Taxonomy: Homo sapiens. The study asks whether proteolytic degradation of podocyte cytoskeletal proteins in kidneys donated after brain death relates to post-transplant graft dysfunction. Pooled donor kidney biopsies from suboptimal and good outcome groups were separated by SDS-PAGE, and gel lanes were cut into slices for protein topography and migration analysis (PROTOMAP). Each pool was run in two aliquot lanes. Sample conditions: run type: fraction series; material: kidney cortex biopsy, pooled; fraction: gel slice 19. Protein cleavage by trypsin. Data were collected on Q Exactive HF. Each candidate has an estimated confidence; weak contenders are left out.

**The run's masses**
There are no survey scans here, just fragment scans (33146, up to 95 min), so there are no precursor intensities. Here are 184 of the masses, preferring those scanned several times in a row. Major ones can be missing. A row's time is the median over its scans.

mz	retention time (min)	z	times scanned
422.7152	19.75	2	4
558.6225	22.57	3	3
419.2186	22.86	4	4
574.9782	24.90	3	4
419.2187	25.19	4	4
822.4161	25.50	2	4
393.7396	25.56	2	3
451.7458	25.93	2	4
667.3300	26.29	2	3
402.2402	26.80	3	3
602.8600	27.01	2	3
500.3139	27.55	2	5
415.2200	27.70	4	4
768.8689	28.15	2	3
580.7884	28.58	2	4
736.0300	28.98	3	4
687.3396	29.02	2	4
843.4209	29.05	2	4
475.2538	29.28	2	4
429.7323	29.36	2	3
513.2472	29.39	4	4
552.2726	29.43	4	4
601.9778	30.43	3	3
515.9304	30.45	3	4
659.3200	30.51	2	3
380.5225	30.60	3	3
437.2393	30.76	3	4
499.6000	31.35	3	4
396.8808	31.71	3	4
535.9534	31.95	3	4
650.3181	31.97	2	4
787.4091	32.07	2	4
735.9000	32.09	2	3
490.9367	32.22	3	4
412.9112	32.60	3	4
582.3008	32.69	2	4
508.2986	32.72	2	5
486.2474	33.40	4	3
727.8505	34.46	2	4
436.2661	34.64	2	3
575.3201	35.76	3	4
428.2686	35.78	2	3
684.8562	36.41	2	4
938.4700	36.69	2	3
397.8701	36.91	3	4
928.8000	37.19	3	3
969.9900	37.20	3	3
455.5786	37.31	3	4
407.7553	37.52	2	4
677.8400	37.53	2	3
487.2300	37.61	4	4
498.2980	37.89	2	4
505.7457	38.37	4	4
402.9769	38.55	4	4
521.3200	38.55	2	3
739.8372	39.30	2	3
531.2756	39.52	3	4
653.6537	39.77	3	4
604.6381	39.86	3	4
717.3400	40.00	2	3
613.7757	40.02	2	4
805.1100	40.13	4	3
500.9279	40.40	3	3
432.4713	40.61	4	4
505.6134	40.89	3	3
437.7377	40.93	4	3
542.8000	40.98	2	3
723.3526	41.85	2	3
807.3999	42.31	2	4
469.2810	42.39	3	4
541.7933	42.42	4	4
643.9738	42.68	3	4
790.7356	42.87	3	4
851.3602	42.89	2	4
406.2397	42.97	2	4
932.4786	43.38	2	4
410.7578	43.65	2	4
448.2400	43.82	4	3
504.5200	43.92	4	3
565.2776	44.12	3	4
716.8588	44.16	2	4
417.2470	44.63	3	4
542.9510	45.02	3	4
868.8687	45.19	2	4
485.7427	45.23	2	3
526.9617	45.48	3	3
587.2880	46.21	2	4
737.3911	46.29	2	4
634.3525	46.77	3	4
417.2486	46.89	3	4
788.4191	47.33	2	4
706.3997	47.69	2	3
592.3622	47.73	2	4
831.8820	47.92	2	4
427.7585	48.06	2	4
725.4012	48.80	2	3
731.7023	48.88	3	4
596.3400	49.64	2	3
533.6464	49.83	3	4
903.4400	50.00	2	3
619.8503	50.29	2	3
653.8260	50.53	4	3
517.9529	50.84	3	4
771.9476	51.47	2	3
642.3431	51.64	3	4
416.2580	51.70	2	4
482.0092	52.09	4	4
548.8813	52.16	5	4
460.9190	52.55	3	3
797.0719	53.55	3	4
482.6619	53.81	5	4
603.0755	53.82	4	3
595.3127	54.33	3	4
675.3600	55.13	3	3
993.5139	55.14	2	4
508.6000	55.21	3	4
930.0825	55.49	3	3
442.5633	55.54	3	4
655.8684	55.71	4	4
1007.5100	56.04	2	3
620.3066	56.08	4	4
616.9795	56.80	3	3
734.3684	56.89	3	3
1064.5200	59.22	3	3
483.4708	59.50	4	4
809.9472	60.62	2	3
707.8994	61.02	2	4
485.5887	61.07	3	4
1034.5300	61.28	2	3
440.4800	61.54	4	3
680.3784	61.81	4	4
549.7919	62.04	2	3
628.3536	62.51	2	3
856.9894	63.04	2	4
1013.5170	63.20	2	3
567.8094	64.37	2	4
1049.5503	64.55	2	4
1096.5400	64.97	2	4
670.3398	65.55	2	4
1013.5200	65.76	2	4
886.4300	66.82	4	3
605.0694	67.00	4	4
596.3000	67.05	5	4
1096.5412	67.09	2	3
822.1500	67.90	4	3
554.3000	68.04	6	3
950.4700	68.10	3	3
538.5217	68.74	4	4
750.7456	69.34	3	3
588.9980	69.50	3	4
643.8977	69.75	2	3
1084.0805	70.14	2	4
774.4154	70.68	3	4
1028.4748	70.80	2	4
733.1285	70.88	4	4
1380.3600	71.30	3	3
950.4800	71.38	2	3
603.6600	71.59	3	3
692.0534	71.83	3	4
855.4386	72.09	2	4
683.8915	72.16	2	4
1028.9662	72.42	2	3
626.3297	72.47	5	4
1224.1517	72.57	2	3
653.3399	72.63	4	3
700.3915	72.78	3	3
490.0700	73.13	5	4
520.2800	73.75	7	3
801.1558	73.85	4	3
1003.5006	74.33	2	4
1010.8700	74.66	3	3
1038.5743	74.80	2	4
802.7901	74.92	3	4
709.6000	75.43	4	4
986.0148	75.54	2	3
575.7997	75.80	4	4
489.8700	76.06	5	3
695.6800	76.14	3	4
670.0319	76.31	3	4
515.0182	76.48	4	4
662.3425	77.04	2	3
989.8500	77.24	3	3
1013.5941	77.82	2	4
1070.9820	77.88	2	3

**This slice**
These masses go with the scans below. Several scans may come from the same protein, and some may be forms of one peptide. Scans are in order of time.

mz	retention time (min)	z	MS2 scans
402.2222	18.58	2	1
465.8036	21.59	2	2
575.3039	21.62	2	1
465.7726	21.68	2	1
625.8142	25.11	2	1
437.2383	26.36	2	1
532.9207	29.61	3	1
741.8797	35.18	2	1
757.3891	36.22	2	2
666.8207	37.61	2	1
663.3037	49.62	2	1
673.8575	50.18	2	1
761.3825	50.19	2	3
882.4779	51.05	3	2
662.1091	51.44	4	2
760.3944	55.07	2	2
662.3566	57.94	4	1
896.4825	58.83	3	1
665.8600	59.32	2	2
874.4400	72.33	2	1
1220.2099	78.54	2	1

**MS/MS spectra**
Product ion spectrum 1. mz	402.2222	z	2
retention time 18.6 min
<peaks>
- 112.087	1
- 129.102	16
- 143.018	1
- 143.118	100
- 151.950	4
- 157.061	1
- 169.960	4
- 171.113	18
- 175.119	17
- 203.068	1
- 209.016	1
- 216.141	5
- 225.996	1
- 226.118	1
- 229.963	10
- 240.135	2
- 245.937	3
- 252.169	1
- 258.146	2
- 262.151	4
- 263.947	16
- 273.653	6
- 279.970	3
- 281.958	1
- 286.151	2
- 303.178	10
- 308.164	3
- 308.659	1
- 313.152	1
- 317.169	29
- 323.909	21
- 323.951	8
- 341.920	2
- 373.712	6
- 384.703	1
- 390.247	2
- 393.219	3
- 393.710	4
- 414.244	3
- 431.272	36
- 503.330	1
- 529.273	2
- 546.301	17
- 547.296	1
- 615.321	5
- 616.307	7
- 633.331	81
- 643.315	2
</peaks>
Peptide call: GLSDKQR [99%]
Identified fragments: {"143.118": "a2", "633.331": "y5", "431.272": "y3", "317.169": "y5^2+", "171.113": "b2", "175.119": "y1", "546.301": "y4", "303.178": "y2", "616.307": "y5-NH3", "373.712": "y6^2+", "273.653": "y4^2+", "615.321": "y5-H2O", "393.710": "precursor-NH3^2+", "393.219": "precursor-H2O^2+", "308.164": "y5-H2O^2+", "414.244": "y3-NH3", "286.151": "y2-NH3", "240.135": "b3-H2O", "529.273": "y4-NH3", "258.146": "b3", "308.659": "y5-NH3^2+", "112.087": "immonium R-NH3", "203.068": "int. SD"}

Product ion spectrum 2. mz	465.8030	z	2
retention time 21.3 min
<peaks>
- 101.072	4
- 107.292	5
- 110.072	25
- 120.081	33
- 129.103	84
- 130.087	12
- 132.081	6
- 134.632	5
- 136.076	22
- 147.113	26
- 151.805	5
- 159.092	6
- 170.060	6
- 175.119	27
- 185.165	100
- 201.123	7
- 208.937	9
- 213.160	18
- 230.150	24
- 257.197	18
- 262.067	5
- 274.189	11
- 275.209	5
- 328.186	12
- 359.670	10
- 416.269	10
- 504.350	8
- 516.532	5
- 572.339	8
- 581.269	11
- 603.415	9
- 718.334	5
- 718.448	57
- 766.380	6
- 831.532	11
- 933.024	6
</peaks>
Peptide call: VLDVTKKK [99%]
Identified fragments: {"185.165": "a2", "129.103": "y1-H2O", "718.448": "y6", "147.113": "y1", "230.150": "int. TK", "257.197": "y2-H2O", "213.160": "b2", "328.186": "b3", "130.087": "y1-NH3", "831.532": "y7", "416.269": "y7^2+", "603.415": "y5", "504.350": "y4", "201.123": "int. VT", "275.209": "y2"}

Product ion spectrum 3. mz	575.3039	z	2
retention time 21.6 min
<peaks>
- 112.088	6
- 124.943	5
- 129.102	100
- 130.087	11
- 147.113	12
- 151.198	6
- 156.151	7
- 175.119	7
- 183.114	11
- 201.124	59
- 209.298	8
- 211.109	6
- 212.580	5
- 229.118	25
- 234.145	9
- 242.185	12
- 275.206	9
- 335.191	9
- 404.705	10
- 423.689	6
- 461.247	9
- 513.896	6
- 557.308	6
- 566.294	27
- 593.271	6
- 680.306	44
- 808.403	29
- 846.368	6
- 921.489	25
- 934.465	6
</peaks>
Peptide call: EVLKSEETSK [99%]
Identified fragments: {"129.102": "y1-H2O", "201.124": "a2", "680.306": "y6", "808.403": "y7", "566.294": "precursor-H2O^2+", "921.489": "y8", "229.118": "b2", "147.113": "y1", "242.185": "int. LK", "130.087": "y1-NH3", "404.705": "y7^2+", "234.145": "y2", "461.247": "y8^2+", "335.191": "y3", "593.271": "y5", "211.109": "b2-H2O"}

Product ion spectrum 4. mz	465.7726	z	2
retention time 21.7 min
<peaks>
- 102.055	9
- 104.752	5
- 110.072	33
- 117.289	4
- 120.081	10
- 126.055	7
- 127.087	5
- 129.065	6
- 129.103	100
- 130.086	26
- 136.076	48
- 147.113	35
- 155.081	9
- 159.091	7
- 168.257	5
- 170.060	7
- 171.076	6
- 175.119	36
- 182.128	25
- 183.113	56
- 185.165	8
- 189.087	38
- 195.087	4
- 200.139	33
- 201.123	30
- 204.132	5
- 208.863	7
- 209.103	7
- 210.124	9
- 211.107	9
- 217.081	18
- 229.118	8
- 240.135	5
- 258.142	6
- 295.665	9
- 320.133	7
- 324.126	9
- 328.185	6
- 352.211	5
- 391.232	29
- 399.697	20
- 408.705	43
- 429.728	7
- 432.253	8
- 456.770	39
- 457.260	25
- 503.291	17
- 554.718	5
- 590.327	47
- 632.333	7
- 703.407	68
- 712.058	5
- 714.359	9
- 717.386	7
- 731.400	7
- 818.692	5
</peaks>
Peptide call: QVLSAKER [85%] or anything else [15%]
Identified fragments: {"703.407": "y6", "590.327": "y5", "456.770": "precursor-H2O^2+", "175.119": "y1", "200.139": "a2", "457.260": "precursor-NH3^2+", "503.291": "y4", "102.055": "immonium E", "210.124": "b2-H2O", "295.665": "y5^2+", "211.107": "b2-NH3", "432.253": "y3", "352.211": "y6^2+"}

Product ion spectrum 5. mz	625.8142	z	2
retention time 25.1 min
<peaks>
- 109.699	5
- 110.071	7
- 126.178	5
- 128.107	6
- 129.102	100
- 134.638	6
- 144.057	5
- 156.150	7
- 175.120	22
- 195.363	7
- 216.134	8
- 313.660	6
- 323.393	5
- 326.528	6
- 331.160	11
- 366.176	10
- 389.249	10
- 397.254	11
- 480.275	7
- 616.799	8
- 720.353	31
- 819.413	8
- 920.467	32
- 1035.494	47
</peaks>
Peptide call: SKDTVSEDTIR [99%]
Identified fragments: {"1035.494": "y9", "920.467": "y8", "720.353": "y6", "175.120": "y1", "331.160": "b3", "389.249": "y3", "819.413": "y7", "216.134": "b2"}

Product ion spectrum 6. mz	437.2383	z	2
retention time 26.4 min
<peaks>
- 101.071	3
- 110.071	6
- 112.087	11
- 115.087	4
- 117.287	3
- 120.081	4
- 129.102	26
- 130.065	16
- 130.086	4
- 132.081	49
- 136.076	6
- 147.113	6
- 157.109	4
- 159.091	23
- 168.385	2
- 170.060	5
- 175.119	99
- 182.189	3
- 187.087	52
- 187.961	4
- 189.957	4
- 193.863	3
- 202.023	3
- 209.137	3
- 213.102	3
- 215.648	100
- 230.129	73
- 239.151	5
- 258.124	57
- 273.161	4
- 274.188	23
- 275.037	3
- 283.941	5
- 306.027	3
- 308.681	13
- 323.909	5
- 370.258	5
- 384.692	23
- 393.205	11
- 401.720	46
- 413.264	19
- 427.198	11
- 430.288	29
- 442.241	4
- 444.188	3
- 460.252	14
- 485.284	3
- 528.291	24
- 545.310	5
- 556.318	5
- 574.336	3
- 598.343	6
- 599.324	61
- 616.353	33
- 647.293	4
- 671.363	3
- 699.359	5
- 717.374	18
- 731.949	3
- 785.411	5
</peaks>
Peptide call: AWADVRR [98%]
Identified fragments: {"175.119": "y1", "230.129": "a2", "599.324": "y5-NH3", "258.124": "b2", "401.720": "y6^2+", "616.353": "y5", "430.288": "y3", "528.291": "y4-NH3", "159.091": "immonium W", "413.264": "y3-NH3", "308.681": "y5^2+", "393.205": "y6-NH3^2+", "112.087": "immonium R-NH3", "598.343": "y5-H2O", "699.359": "b6", "785.411": "y6-NH3", "442.241": "int. ADVR", "273.161": "y4^2+", "157.109": "y1-H2O", "444.188": "b4", "671.363": "a6"}

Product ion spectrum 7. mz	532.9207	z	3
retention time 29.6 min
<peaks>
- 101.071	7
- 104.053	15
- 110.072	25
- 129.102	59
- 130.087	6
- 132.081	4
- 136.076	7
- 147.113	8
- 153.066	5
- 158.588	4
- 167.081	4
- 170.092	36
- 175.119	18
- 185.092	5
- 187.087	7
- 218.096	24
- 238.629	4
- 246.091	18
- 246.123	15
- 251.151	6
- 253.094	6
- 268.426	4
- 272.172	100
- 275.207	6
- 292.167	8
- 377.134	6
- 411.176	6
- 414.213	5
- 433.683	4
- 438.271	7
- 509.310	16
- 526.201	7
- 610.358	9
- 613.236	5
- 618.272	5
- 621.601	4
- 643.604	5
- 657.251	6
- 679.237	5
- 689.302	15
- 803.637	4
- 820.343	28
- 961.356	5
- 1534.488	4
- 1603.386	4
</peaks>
Peptide call: SWHDMQTTTAYKK [99%]
Identified fragments: {"129.102": "y1-H2O", "110.072": "immonium H", "509.310": "y4", "104.053": "immonium M", "246.123": "a2", "610.358": "y5", "147.113": "y1", "136.076": "immonium Y", "438.271": "y3", "526.201": "b4", "101.071": "immonium Q", "657.251": "b5", "411.176": "b3", "275.207": "y2", "130.087": "y1-NH3"}

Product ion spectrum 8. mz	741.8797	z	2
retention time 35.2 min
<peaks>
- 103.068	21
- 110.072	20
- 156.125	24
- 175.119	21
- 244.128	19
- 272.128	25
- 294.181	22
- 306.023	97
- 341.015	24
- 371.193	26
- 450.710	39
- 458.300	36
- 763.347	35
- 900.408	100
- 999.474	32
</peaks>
Peptide call: DGVVLVHC[Carbamidomethyl]NAGVSR [90%]
Identified fragments: {"900.408": "y8", "450.710": "y8^2+", "763.347": "y7", "999.474": "y9", "371.193": "b4", "272.128": "b3", "175.119": "y1", "110.072": "immonium H", "244.128": "a3"}

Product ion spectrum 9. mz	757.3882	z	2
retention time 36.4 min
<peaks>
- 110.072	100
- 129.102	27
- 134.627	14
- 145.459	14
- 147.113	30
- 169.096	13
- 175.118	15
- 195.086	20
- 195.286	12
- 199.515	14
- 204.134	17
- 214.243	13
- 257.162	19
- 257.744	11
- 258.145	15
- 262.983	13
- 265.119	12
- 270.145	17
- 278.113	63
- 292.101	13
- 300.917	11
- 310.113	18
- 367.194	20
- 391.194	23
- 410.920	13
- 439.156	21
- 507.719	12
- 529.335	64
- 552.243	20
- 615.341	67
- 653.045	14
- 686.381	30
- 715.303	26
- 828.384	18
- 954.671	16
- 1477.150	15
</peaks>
Peptide call: HGDEIYIAPSGVQK [99%]
Identified fragments: {"110.072": "immonium H", "615.341": "y6", "147.113": "y1", "686.381": "y7", "129.102": "y1-H2O", "715.303": "b6", "439.156": "b4", "552.243": "b5", "195.086": "b2", "257.162": "y2-H2O", "310.113": "b3", "828.384": "b7", "258.145": "y2-NH3", "292.101": "b3-H2O", "169.096": "int. AP"}

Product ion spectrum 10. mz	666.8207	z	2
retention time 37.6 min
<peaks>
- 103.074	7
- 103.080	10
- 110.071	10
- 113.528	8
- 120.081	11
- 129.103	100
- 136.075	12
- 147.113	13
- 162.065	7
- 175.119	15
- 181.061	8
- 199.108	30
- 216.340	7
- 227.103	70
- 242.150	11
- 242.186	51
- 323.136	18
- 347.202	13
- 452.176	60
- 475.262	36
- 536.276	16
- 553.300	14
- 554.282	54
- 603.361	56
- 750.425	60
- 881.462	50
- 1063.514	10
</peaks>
Peptide call: [Gln->pyro-Glu]-QNPEMFKQTAR [99%]
Identified fragments: {"227.103": "int. PE", "750.425": "y6", "452.176": "b4", "603.361": "y5", "554.282": "y9^2+", "881.462": "y7", "475.262": "y4", "199.108": "int. PE-CO", "323.136": "b3", "175.119": "y1", "347.202": "y3", "120.081": "immonium F"}

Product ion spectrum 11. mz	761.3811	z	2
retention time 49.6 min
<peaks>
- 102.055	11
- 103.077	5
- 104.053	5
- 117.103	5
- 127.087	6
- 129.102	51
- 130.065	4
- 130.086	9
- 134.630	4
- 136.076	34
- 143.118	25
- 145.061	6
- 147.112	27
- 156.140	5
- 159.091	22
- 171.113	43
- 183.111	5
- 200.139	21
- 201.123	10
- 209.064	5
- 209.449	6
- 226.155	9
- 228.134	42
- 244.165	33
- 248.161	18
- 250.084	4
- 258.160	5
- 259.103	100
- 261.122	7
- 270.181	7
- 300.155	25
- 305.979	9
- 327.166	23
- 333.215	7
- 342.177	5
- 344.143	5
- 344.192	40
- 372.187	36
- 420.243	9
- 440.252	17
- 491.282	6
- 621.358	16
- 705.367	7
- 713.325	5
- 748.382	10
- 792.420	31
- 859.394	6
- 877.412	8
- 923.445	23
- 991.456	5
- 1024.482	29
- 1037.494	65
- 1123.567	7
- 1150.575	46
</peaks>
Peptide call: SGNIINMSS[Formyl]VASSVK [70%] or SGNIINMS[Formyl]SVASSVK [20%]
Identified fragments for the leading candidate: {"259.103": "b3", "1037.494": "y10", "129.102": "y1-H2O", "1150.575": "y11", "171.113": "int. VA", "228.134": "int. NI", "344.192": "y7-H2O^2+", "372.187": "b4", "147.112": "y1", "143.118": "int. VA-CO", "923.445": "y9", "200.139": "int. NI-CO", "420.243": "y4", "130.086": "y1-NH3", "333.215": "y3", "705.367": "y7", "145.061": "b2", "491.282": "y5", "104.053": "immonium M", "713.325": "b7-NH3"}

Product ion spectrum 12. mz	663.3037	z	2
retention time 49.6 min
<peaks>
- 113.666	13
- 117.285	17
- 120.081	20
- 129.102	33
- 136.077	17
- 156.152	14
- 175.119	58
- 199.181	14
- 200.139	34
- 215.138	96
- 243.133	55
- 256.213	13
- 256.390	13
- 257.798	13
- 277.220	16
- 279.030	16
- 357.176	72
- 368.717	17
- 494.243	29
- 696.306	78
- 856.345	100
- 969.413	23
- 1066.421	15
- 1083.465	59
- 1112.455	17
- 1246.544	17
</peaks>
Peptide call: IENLC[Carbamidomethyl]AMGFDR [99%]
Identified fragments: {"856.345": "y7", "215.138": "a2", "696.306": "y6", "357.176": "b3", "1083.465": "y9", "175.119": "y1", "243.133": "b2", "494.243": "y4", "969.413": "y8", "120.081": "immonium F"}

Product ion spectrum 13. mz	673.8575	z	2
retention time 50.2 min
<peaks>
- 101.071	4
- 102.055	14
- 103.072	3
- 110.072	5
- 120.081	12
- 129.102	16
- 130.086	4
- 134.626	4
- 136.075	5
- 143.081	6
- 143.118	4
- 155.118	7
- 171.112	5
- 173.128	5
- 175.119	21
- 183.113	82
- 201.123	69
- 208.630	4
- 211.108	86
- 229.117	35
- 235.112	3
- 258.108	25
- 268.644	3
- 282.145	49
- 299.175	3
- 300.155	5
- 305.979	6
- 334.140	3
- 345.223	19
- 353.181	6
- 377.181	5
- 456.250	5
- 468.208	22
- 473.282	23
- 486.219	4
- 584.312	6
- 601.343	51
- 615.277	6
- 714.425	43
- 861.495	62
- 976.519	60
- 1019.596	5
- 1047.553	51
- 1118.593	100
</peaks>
Peptide call: [Acetyl]-SVAADFIQQGIR [55%] or anything else [45%]
Identified fragments: {"1118.593": "y10", "211.108": "b2-H2O", "201.123": "a2", "861.495": "y7", "976.519": "y8", "601.343": "y5", "1047.553": "y9", "282.145": "b3-H2O", "714.425": "y6", "229.117": "b2", "258.108": "int. AAD", "473.282": "y4", "468.208": "b5-H2O", "175.119": "y1", "345.223": "y3", "102.055": "a1", "120.081": "immonium F", "353.181": "b4-H2O", "584.312": "y5-NH3", "615.277": "b6-H2O", "143.081": "int. AA", "171.112": "int. VA", "300.155": "b3", "486.219": "b5", "101.071": "immonium Q", "143.118": "int. VA-CO", "334.140": "int. ADF"}

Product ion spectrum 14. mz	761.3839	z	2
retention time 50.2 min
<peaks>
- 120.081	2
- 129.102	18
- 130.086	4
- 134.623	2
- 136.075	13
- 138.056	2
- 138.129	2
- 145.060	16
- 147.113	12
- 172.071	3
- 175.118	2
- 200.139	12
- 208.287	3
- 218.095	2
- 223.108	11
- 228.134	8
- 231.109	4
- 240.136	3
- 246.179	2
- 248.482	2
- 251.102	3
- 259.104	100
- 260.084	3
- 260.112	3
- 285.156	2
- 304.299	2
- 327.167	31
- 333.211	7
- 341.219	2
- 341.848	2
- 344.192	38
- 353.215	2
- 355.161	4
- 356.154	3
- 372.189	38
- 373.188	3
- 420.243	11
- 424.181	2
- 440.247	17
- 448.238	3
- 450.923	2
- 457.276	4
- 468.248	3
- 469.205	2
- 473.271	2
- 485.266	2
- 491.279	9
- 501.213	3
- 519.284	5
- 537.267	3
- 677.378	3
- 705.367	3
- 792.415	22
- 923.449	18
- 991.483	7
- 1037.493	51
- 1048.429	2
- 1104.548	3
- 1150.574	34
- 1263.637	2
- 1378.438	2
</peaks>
Peptide call: SGNIINMS[Formyl]SVASSVK [60%] or SGNIINMSS[Formyl]VASSVK [25%]
Identified fragments for the leading candidate: {"259.104": "b3", "1037.493": "y10", "344.192": "a4", "372.189": "b4", "1150.574": "y11", "792.415": "y8", "923.449": "y9", "129.102": "y1-H2O", "145.060": "b2", "147.113": "y1", "200.139": "int. NI-CO", "420.243": "y4", "491.279": "y5", "228.134": "int. NI", "333.211": "y3", "231.109": "a3", "457.276": "a5", "355.161": "b4-NH3", "130.086": "y1-NH3", "468.248": "b5-NH3", "677.378": "y7", "172.071": "int. GN", "473.271": "y5-H2O", "485.266": "b5", "246.179": "y2", "1263.637": "y12", "341.219": "int. NII", "285.156": "int. GNI"}

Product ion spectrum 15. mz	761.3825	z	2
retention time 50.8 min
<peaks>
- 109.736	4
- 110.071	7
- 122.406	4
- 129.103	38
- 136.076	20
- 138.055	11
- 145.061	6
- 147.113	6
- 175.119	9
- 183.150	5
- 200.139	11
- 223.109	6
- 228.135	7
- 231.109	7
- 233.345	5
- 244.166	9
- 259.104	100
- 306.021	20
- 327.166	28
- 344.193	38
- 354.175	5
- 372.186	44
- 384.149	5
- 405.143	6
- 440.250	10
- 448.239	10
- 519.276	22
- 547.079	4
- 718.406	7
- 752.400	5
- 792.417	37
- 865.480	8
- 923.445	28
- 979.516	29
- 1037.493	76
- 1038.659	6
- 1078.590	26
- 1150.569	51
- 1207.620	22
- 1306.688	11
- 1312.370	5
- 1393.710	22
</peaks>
Peptide call: SGNIINMSSVAS[Formyl]SVK [45%] or SGNIINMSSVASS[Formyl]VK [45%]
Identified fragments for the leading candidate: {"259.104": "b3", "1037.493": "y10", "1150.569": "y11", "372.186": "b4", "129.103": "y1-H2O", "344.193": "a4", "792.417": "y8", "923.445": "y9", "519.276": "y5", "200.139": "int. NI-CO", "448.239": "y4", "231.109": "a3", "228.135": "int. NI", "145.061": "b2", "147.113": "y1", "354.175": "b4-H2O"}

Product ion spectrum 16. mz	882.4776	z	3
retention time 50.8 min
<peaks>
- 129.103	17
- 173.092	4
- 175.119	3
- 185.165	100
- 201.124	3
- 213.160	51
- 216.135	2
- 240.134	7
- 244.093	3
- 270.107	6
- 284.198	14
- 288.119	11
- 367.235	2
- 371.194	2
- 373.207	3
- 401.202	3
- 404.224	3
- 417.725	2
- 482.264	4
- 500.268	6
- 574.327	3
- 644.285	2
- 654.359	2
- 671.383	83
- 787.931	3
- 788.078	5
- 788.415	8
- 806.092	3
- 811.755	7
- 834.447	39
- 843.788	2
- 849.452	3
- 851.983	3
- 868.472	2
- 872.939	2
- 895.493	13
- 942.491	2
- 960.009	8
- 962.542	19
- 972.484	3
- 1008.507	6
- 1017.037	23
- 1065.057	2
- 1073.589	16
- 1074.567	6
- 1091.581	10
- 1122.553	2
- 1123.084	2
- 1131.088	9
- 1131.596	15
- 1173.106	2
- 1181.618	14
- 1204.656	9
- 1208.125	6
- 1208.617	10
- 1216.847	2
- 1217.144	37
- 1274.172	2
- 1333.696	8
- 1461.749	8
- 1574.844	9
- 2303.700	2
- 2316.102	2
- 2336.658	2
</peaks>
Peptide call: VIATDINESKLQELEKYPGIQTR [99%]
Identified fragments: {"185.165": "a2", "671.383": "y6", "213.160": "b2", "834.447": "y7", "1217.144": "y21^2+", "1017.037": "y17^2+", "962.542": "y8", "1073.589": "y18^2+", "1131.596": "y19^2+ iso1", "284.198": "b3", "1181.618": "y20^2+", "895.493": "y15^2+", "288.119": "int. ATD", "1208.617": "y21-NH3^2+", "1091.581": "y9", "1574.844": "y13", "1204.656": "y10", "1131.088": "y19^2+", "960.009": "y16^2+", "788.415": "y20^3+ iso1", "1461.749": "y12", "1333.696": "y11", "811.755": "y21^3+", "1074.567": "y9-NH3", "1008.507": "y17-NH3^2+", "500.268": "b5", "270.107": "int. ATD-H2O", "1208.125": "y21-H2O^2+", "788.078": "y20^3+", "173.092": "int. AT", "482.264": "b5-H2O", "175.119": "y1", "574.327": "y5", "401.202": "int. IATD", "851.983": "y14^2+", "787.931": "y13^2+", "244.093": "int. NE", "404.224": "y3", "849.452": "y22^3+", "1065.057": "b19^2+", "654.359": "y6-NH3", "1173.106": "y20-NH3^2+", "371.194": "int. LQE", "216.135": "int. SK", "367.235": "b4-H2O", "417.725": "y7^2+"}

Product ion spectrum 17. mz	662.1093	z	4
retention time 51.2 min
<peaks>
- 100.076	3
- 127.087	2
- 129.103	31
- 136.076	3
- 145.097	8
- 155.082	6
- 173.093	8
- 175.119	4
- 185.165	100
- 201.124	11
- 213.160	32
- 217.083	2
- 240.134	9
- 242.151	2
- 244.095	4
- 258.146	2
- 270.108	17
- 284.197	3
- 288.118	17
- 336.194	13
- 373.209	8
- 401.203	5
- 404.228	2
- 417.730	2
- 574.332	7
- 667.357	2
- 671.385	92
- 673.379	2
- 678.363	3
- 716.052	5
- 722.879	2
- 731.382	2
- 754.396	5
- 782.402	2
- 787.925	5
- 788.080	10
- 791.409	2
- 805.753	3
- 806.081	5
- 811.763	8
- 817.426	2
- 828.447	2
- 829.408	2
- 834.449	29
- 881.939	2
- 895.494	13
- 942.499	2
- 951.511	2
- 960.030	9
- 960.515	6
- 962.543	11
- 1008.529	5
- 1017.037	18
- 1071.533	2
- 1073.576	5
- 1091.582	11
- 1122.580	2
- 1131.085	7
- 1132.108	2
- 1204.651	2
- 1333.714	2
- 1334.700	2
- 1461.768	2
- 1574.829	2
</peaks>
Same neutral mass as scan 16, at another charge and at about the same time. Recurring here: scan 16's y13^2+, y15^2+, y16^2+, y17^2+, y18^2+, y19^2+, y20^3+ and y21^3+.
Peptide call: VIATDINESKLQELEKYPGIQTR [99%]
Identified fragments: {"185.165": "a2", "671.385": "y6", "213.160": "b2", "834.449": "y7", "1017.037": "y17^2+", "288.118": "int. ATD", "270.108": "int. ATD-H2O", "336.194": "y6^2+", "895.494": "y15^2+", "1091.582": "y9", "962.543": "y8", "788.080": "y20^3+", "240.134": "int. EK-H2O", "960.030": "y16^2+", "811.763": "y21^3+", "145.097": "int. AT-CO", "173.093": "int. AT", "574.332": "y5", "1131.085": "y19^2+", "155.082": "int. PG", "1008.529": "y17-NH3^2+", "787.925": "y13^2+", "754.396": "y19^3+", "716.052": "y18^3+", "1073.576": "y18^2+", "401.203": "int. IATD", "175.119": "y1", "136.076": "immonium Y", "678.363": "y17^3+", "284.197": "b3", "1333.714": "y11", "1574.829": "y13", "722.879": "y12-NH3^2+", "1204.651": "y10", "258.146": "int. EK", "217.083": "int. TD", "1461.768": "y12", "951.511": "y16-NH3^2+", "1122.580": "y19-NH3^2+", "404.228": "y3", "127.087": "int. PG-CO", "417.730": "y7^2+", "731.382": "y12^2+", "817.426": "y7-NH3", "667.357": "y11^2+", "242.151": "int. LQ"}

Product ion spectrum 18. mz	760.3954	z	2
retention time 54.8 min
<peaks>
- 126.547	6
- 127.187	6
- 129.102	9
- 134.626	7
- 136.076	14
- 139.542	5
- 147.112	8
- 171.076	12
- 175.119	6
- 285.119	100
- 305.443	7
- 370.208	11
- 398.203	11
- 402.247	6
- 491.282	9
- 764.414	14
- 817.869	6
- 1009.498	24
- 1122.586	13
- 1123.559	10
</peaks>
Peptide call: [Delta:H(2)C(2)]-SGNIINMSSVASSVK [85%] or anything else [15%]
Identified fragments: {"285.119": "b3", "1009.498": "y10", "764.414": "y8", "1122.586": "y11", "171.076": "b2", "370.208": "a4", "398.203": "b4", "129.102": "y1-H2O", "491.282": "y5", "147.112": "y1"}

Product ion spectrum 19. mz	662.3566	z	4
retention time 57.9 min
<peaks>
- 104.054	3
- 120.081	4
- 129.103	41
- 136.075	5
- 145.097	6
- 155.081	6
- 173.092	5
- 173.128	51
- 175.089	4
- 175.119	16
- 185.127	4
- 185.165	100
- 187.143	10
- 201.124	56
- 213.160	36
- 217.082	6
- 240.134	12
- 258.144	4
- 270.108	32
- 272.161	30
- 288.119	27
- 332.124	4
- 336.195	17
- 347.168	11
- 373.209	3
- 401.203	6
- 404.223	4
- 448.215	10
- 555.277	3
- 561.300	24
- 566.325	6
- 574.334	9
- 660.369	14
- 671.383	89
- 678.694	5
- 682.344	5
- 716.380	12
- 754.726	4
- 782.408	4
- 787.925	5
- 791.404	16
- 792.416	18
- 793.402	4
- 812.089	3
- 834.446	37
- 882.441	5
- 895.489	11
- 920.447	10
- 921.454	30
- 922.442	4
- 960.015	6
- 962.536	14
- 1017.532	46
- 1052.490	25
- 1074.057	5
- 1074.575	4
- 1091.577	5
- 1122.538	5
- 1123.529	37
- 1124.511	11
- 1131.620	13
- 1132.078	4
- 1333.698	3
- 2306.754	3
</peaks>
Against scan 16, the neutral mass is about 0.99 Da heavier. Recurring here: that scan's y6, y7, y8, y9, y11, y13^2+, y15^2+ and y16^2+. Shifted by that mass, divided by the ion's charge: scan 16's y17^2+ to 1017.532, y21^3+ to 812.089.
Peptide call: VIATDIN[Deamidated]ESKLQELEKYPGIQTR [95%]
Identified fragments: {"185.165": "a2", "671.383": "y6", "1017.532": "y17^2+", "834.446": "y7", "213.160": "b2", "270.108": "int. ATD-H2O", "288.119": "int. ATD", "336.195": "y6^2+", "175.119": "y1", "962.536": "y8", "240.134": "int. EK-H2O", "716.380": "y18^3+", "895.489": "y15^2+", "574.334": "y5", "155.081": "int. PG", "145.097": "int. AT-CO", "960.015": "y16^2+", "217.082": "int. TD", "401.203": "int. IATD", "173.092": "int. AT", "1074.057": "y18^2+", "136.075": "immonium Y", "787.925": "y13^2+", "1091.577": "y9", "678.694": "y17^3+", "1074.575": "y9-NH3", "258.144": "int. EK", "404.223": "y3", "754.726": "y19^3+", "185.127": "int. IA", "1333.698": "y11", "812.089": "y21^3+"}

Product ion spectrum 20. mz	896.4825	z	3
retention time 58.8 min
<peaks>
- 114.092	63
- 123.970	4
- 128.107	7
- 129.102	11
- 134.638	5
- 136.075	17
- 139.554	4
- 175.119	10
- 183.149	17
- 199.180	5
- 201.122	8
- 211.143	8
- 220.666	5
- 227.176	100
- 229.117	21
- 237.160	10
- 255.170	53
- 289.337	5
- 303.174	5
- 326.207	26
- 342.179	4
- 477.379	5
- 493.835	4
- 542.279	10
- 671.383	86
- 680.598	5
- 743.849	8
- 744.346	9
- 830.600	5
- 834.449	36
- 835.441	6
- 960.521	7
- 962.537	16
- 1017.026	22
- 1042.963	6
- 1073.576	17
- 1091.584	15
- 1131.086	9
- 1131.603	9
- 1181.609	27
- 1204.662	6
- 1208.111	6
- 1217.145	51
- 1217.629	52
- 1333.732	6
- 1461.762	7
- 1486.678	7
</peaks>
Against scan 16, the neutral mass is about 42.01 Da heavier. Recurring here: scan 16's y9, y10, y12, y17^2+, y18^2+, y19^2+, y20^2+ and y21^2+. Shifted by that mass: scan 16's b2 to 255.170, b3 to 326.207, b5 to 542.279.
Peptide call: [Acetyl]-VIATDINESKLQELEKYPGIQTR [75%] or anything else [25%]
Identified fragments: {"227.176": "a2", "671.383": "y6", "114.092": "a1", "255.170": "b2", "1217.145": "y21^2+", "834.449": "y7", "1181.609": "y20^2+", "326.207": "b3", "1017.026": "y17^2+", "229.117": "int. DI", "1073.576": "y18^2+", "136.075": "immonium Y", "962.537": "y8", "1091.584": "y9", "237.160": "b2-H2O", "542.279": "b5", "175.119": "y1", "1131.086": "y19^2+", "201.122": "int. DI-CO", "1461.762": "y12", "1333.732": "y11", "1208.111": "y21-H2O^2+", "1204.662": "y10"}

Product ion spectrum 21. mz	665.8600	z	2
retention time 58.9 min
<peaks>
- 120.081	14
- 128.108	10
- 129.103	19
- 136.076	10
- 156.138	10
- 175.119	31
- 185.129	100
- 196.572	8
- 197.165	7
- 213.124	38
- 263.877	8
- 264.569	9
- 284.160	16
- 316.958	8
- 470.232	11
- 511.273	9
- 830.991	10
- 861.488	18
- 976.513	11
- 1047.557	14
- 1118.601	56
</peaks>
Peptide call: [Delta:H(2)C(2)]-SVAADFIQQGIR [25%] or anything else [75%]
Identified fragments: {"185.129": "a2", "1118.601": "y10", "213.124": "b2", "175.119": "y1", "861.488": "y7", "284.160": "b3", "120.081": "immonium F", "1047.557": "y9", "976.513": "y8", "470.232": "b5"}

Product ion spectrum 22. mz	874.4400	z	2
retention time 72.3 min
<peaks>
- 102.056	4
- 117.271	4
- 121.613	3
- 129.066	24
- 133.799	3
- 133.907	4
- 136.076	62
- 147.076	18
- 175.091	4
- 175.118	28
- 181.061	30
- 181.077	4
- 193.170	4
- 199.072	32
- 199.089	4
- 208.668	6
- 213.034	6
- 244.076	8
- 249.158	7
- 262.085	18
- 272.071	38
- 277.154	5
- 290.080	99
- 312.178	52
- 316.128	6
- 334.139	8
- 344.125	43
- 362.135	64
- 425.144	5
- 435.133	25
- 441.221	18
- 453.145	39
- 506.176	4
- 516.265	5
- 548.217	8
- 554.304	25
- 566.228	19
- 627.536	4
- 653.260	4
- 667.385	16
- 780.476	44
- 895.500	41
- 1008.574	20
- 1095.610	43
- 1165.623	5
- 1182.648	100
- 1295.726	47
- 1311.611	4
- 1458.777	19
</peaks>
Peptide call: [Acetyl]-SC[Carbamidomethyl]YLSSLDLLLEHR [85%] or anything else [15%]
Identified fragments: {"1182.648": "y10", "290.080": "b2", "136.076": "immonium Y", "312.178": "y2", "1295.726": "y11", "780.476": "y6", "1095.610": "y9", "895.500": "y7", "453.145": "b3", "272.071": "b2-H2O", "175.118": "y1", "435.133": "b3-H2O", "554.304": "y4", "1008.574": "y8", "566.228": "b4", "1458.777": "y12", "441.221": "y3", "262.085": "a2", "667.385": "y5", "548.217": "b4-H2O", "249.158": "int. YL-CO", "425.144": "a3", "1165.623": "y10-NH3", "277.154": "int. YL", "653.260": "b5", "102.056": "a1"}

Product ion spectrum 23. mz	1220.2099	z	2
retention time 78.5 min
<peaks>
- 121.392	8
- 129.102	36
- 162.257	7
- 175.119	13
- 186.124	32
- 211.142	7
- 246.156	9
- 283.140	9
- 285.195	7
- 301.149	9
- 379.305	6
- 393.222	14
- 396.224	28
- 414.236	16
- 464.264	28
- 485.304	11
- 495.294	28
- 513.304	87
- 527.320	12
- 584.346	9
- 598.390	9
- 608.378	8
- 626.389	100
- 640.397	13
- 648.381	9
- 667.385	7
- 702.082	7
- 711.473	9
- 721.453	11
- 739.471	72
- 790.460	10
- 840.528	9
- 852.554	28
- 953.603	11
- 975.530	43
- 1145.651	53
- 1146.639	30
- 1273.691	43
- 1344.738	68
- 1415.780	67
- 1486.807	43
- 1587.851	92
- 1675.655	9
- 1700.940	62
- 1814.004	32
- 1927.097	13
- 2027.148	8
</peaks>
Peptide call: LDGKVIILTAAAQGIGQAAALAFAR [99%]
Identified fragments: {"626.389": "b6", "1587.851": "y17", "513.304": "b5", "739.471": "b7", "1344.738": "y14", "1415.780": "y15", "1700.940": "y18", "1145.651": "y12", "975.530": "y10", "1273.691": "y13", "1486.807": "y16", "1814.004": "y19", "186.124": "int. GK", "495.294": "b5-H2O", "396.224": "b4-H2O", "852.554": "b8", "464.264": "y4", "414.236": "b4", "393.222": "y3", "175.119": "y1", "1927.097": "y20", "953.603": "b9", "721.453": "b7-H2O", "790.460": "y8", "246.156": "y2", "648.381": "y6", "301.149": "int. DGK", "598.390": "a6", "711.473": "a7", "608.378": "b6-H2O", "667.385": "b14-H2O^2+", "285.195": "int. GKV"}

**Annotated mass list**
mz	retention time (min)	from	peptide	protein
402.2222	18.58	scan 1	GLSDKQR	MACROD1
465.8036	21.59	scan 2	VLDVTKKK	BDH2
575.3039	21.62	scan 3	EVLKSEETSK	UBE2K
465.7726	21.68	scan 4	QVLSAKER	TPD52L1
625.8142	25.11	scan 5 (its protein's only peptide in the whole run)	SKDTVSEDTIR	MRRF (rests on one peptide)
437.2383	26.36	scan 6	AWADVRR	MRPS34
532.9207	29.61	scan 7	SWHDMQTTTAYKK	TPD52L1
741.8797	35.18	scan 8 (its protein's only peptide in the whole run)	DGVVLVHC[Carbamidomethyl]NAGVSR	DUSP19 (rests on one peptide)
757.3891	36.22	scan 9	HGDEIYIAPSGVQK	APIP
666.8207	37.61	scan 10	[Gln->pyro-Glu]-QNPEMFKQTAR	UBE2K
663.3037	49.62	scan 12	IENLC[Carbamidomethyl]AMGFDR	UBE2K
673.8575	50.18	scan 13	[Acetyl]-SVAADFIQQGIR (uncertain)	BDH2, if the peptide is right
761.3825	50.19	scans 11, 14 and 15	SGNIINMSS[Formyl]VASSVK (site uncertain)	BDH2
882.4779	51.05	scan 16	VIATDINESKLQELEKYPGIQTR	BDH2
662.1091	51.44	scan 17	VIATDINESKLQELEKYPGIQTR	BDH2
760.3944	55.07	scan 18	[Delta:H(2)C(2)]-SGNIINMSSVASSVK	BDH2
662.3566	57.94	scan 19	VIATDIN[Deamidated]ESKLQELEKYPGIQTR	BDH2
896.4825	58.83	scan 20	[Acetyl]-VIATDINESKLQELEKYPGIQTR (uncertain)	BDH2, if the peptide is right
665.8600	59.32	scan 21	[Delta:H(2)C(2)]-SVAADFIQQGIR (only a guess)	BDH2, if the peptide is right
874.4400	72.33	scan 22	[Acetyl]-SC[Carbamidomethyl]YLSSLDLLLEHR	MACROD1
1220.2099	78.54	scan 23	LDGKVIILTAAAQGIGQAAALAFAR	BDH2

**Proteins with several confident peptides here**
- Scans 1 and 22: 2 peptides of ADP-ribose glycohydrolase MACROD1 (MACROD1, Q9BQ69). These scans cover residues 104-110 and 245-258 of its 325 residues.
- Scans 2, 11, 14, 15, 16, 17, 18, 19 and 23: 4 peptides of Dehydrogenase/reductase SDR family member 6 (BDH2, Q9BUT1). These scans cover residues 4-28, 33-63 and 125-139 of its 245 residues. Scans 13, 20 and 21 may belong here too.
- Scans 3, 10 and 12: 3 peptides of Ubiquitin-conjugating enzyme E2 K (UBE2K, P61086). These scans cover residues 15-24, 136-146 and 166-176 of its 200 residues.
- Scans 4 and 7: 2 peptides of Tumor protein D53 (TPD52L1, Q16890). These scans cover residues 55-62 and 86-98 of its 204 residues.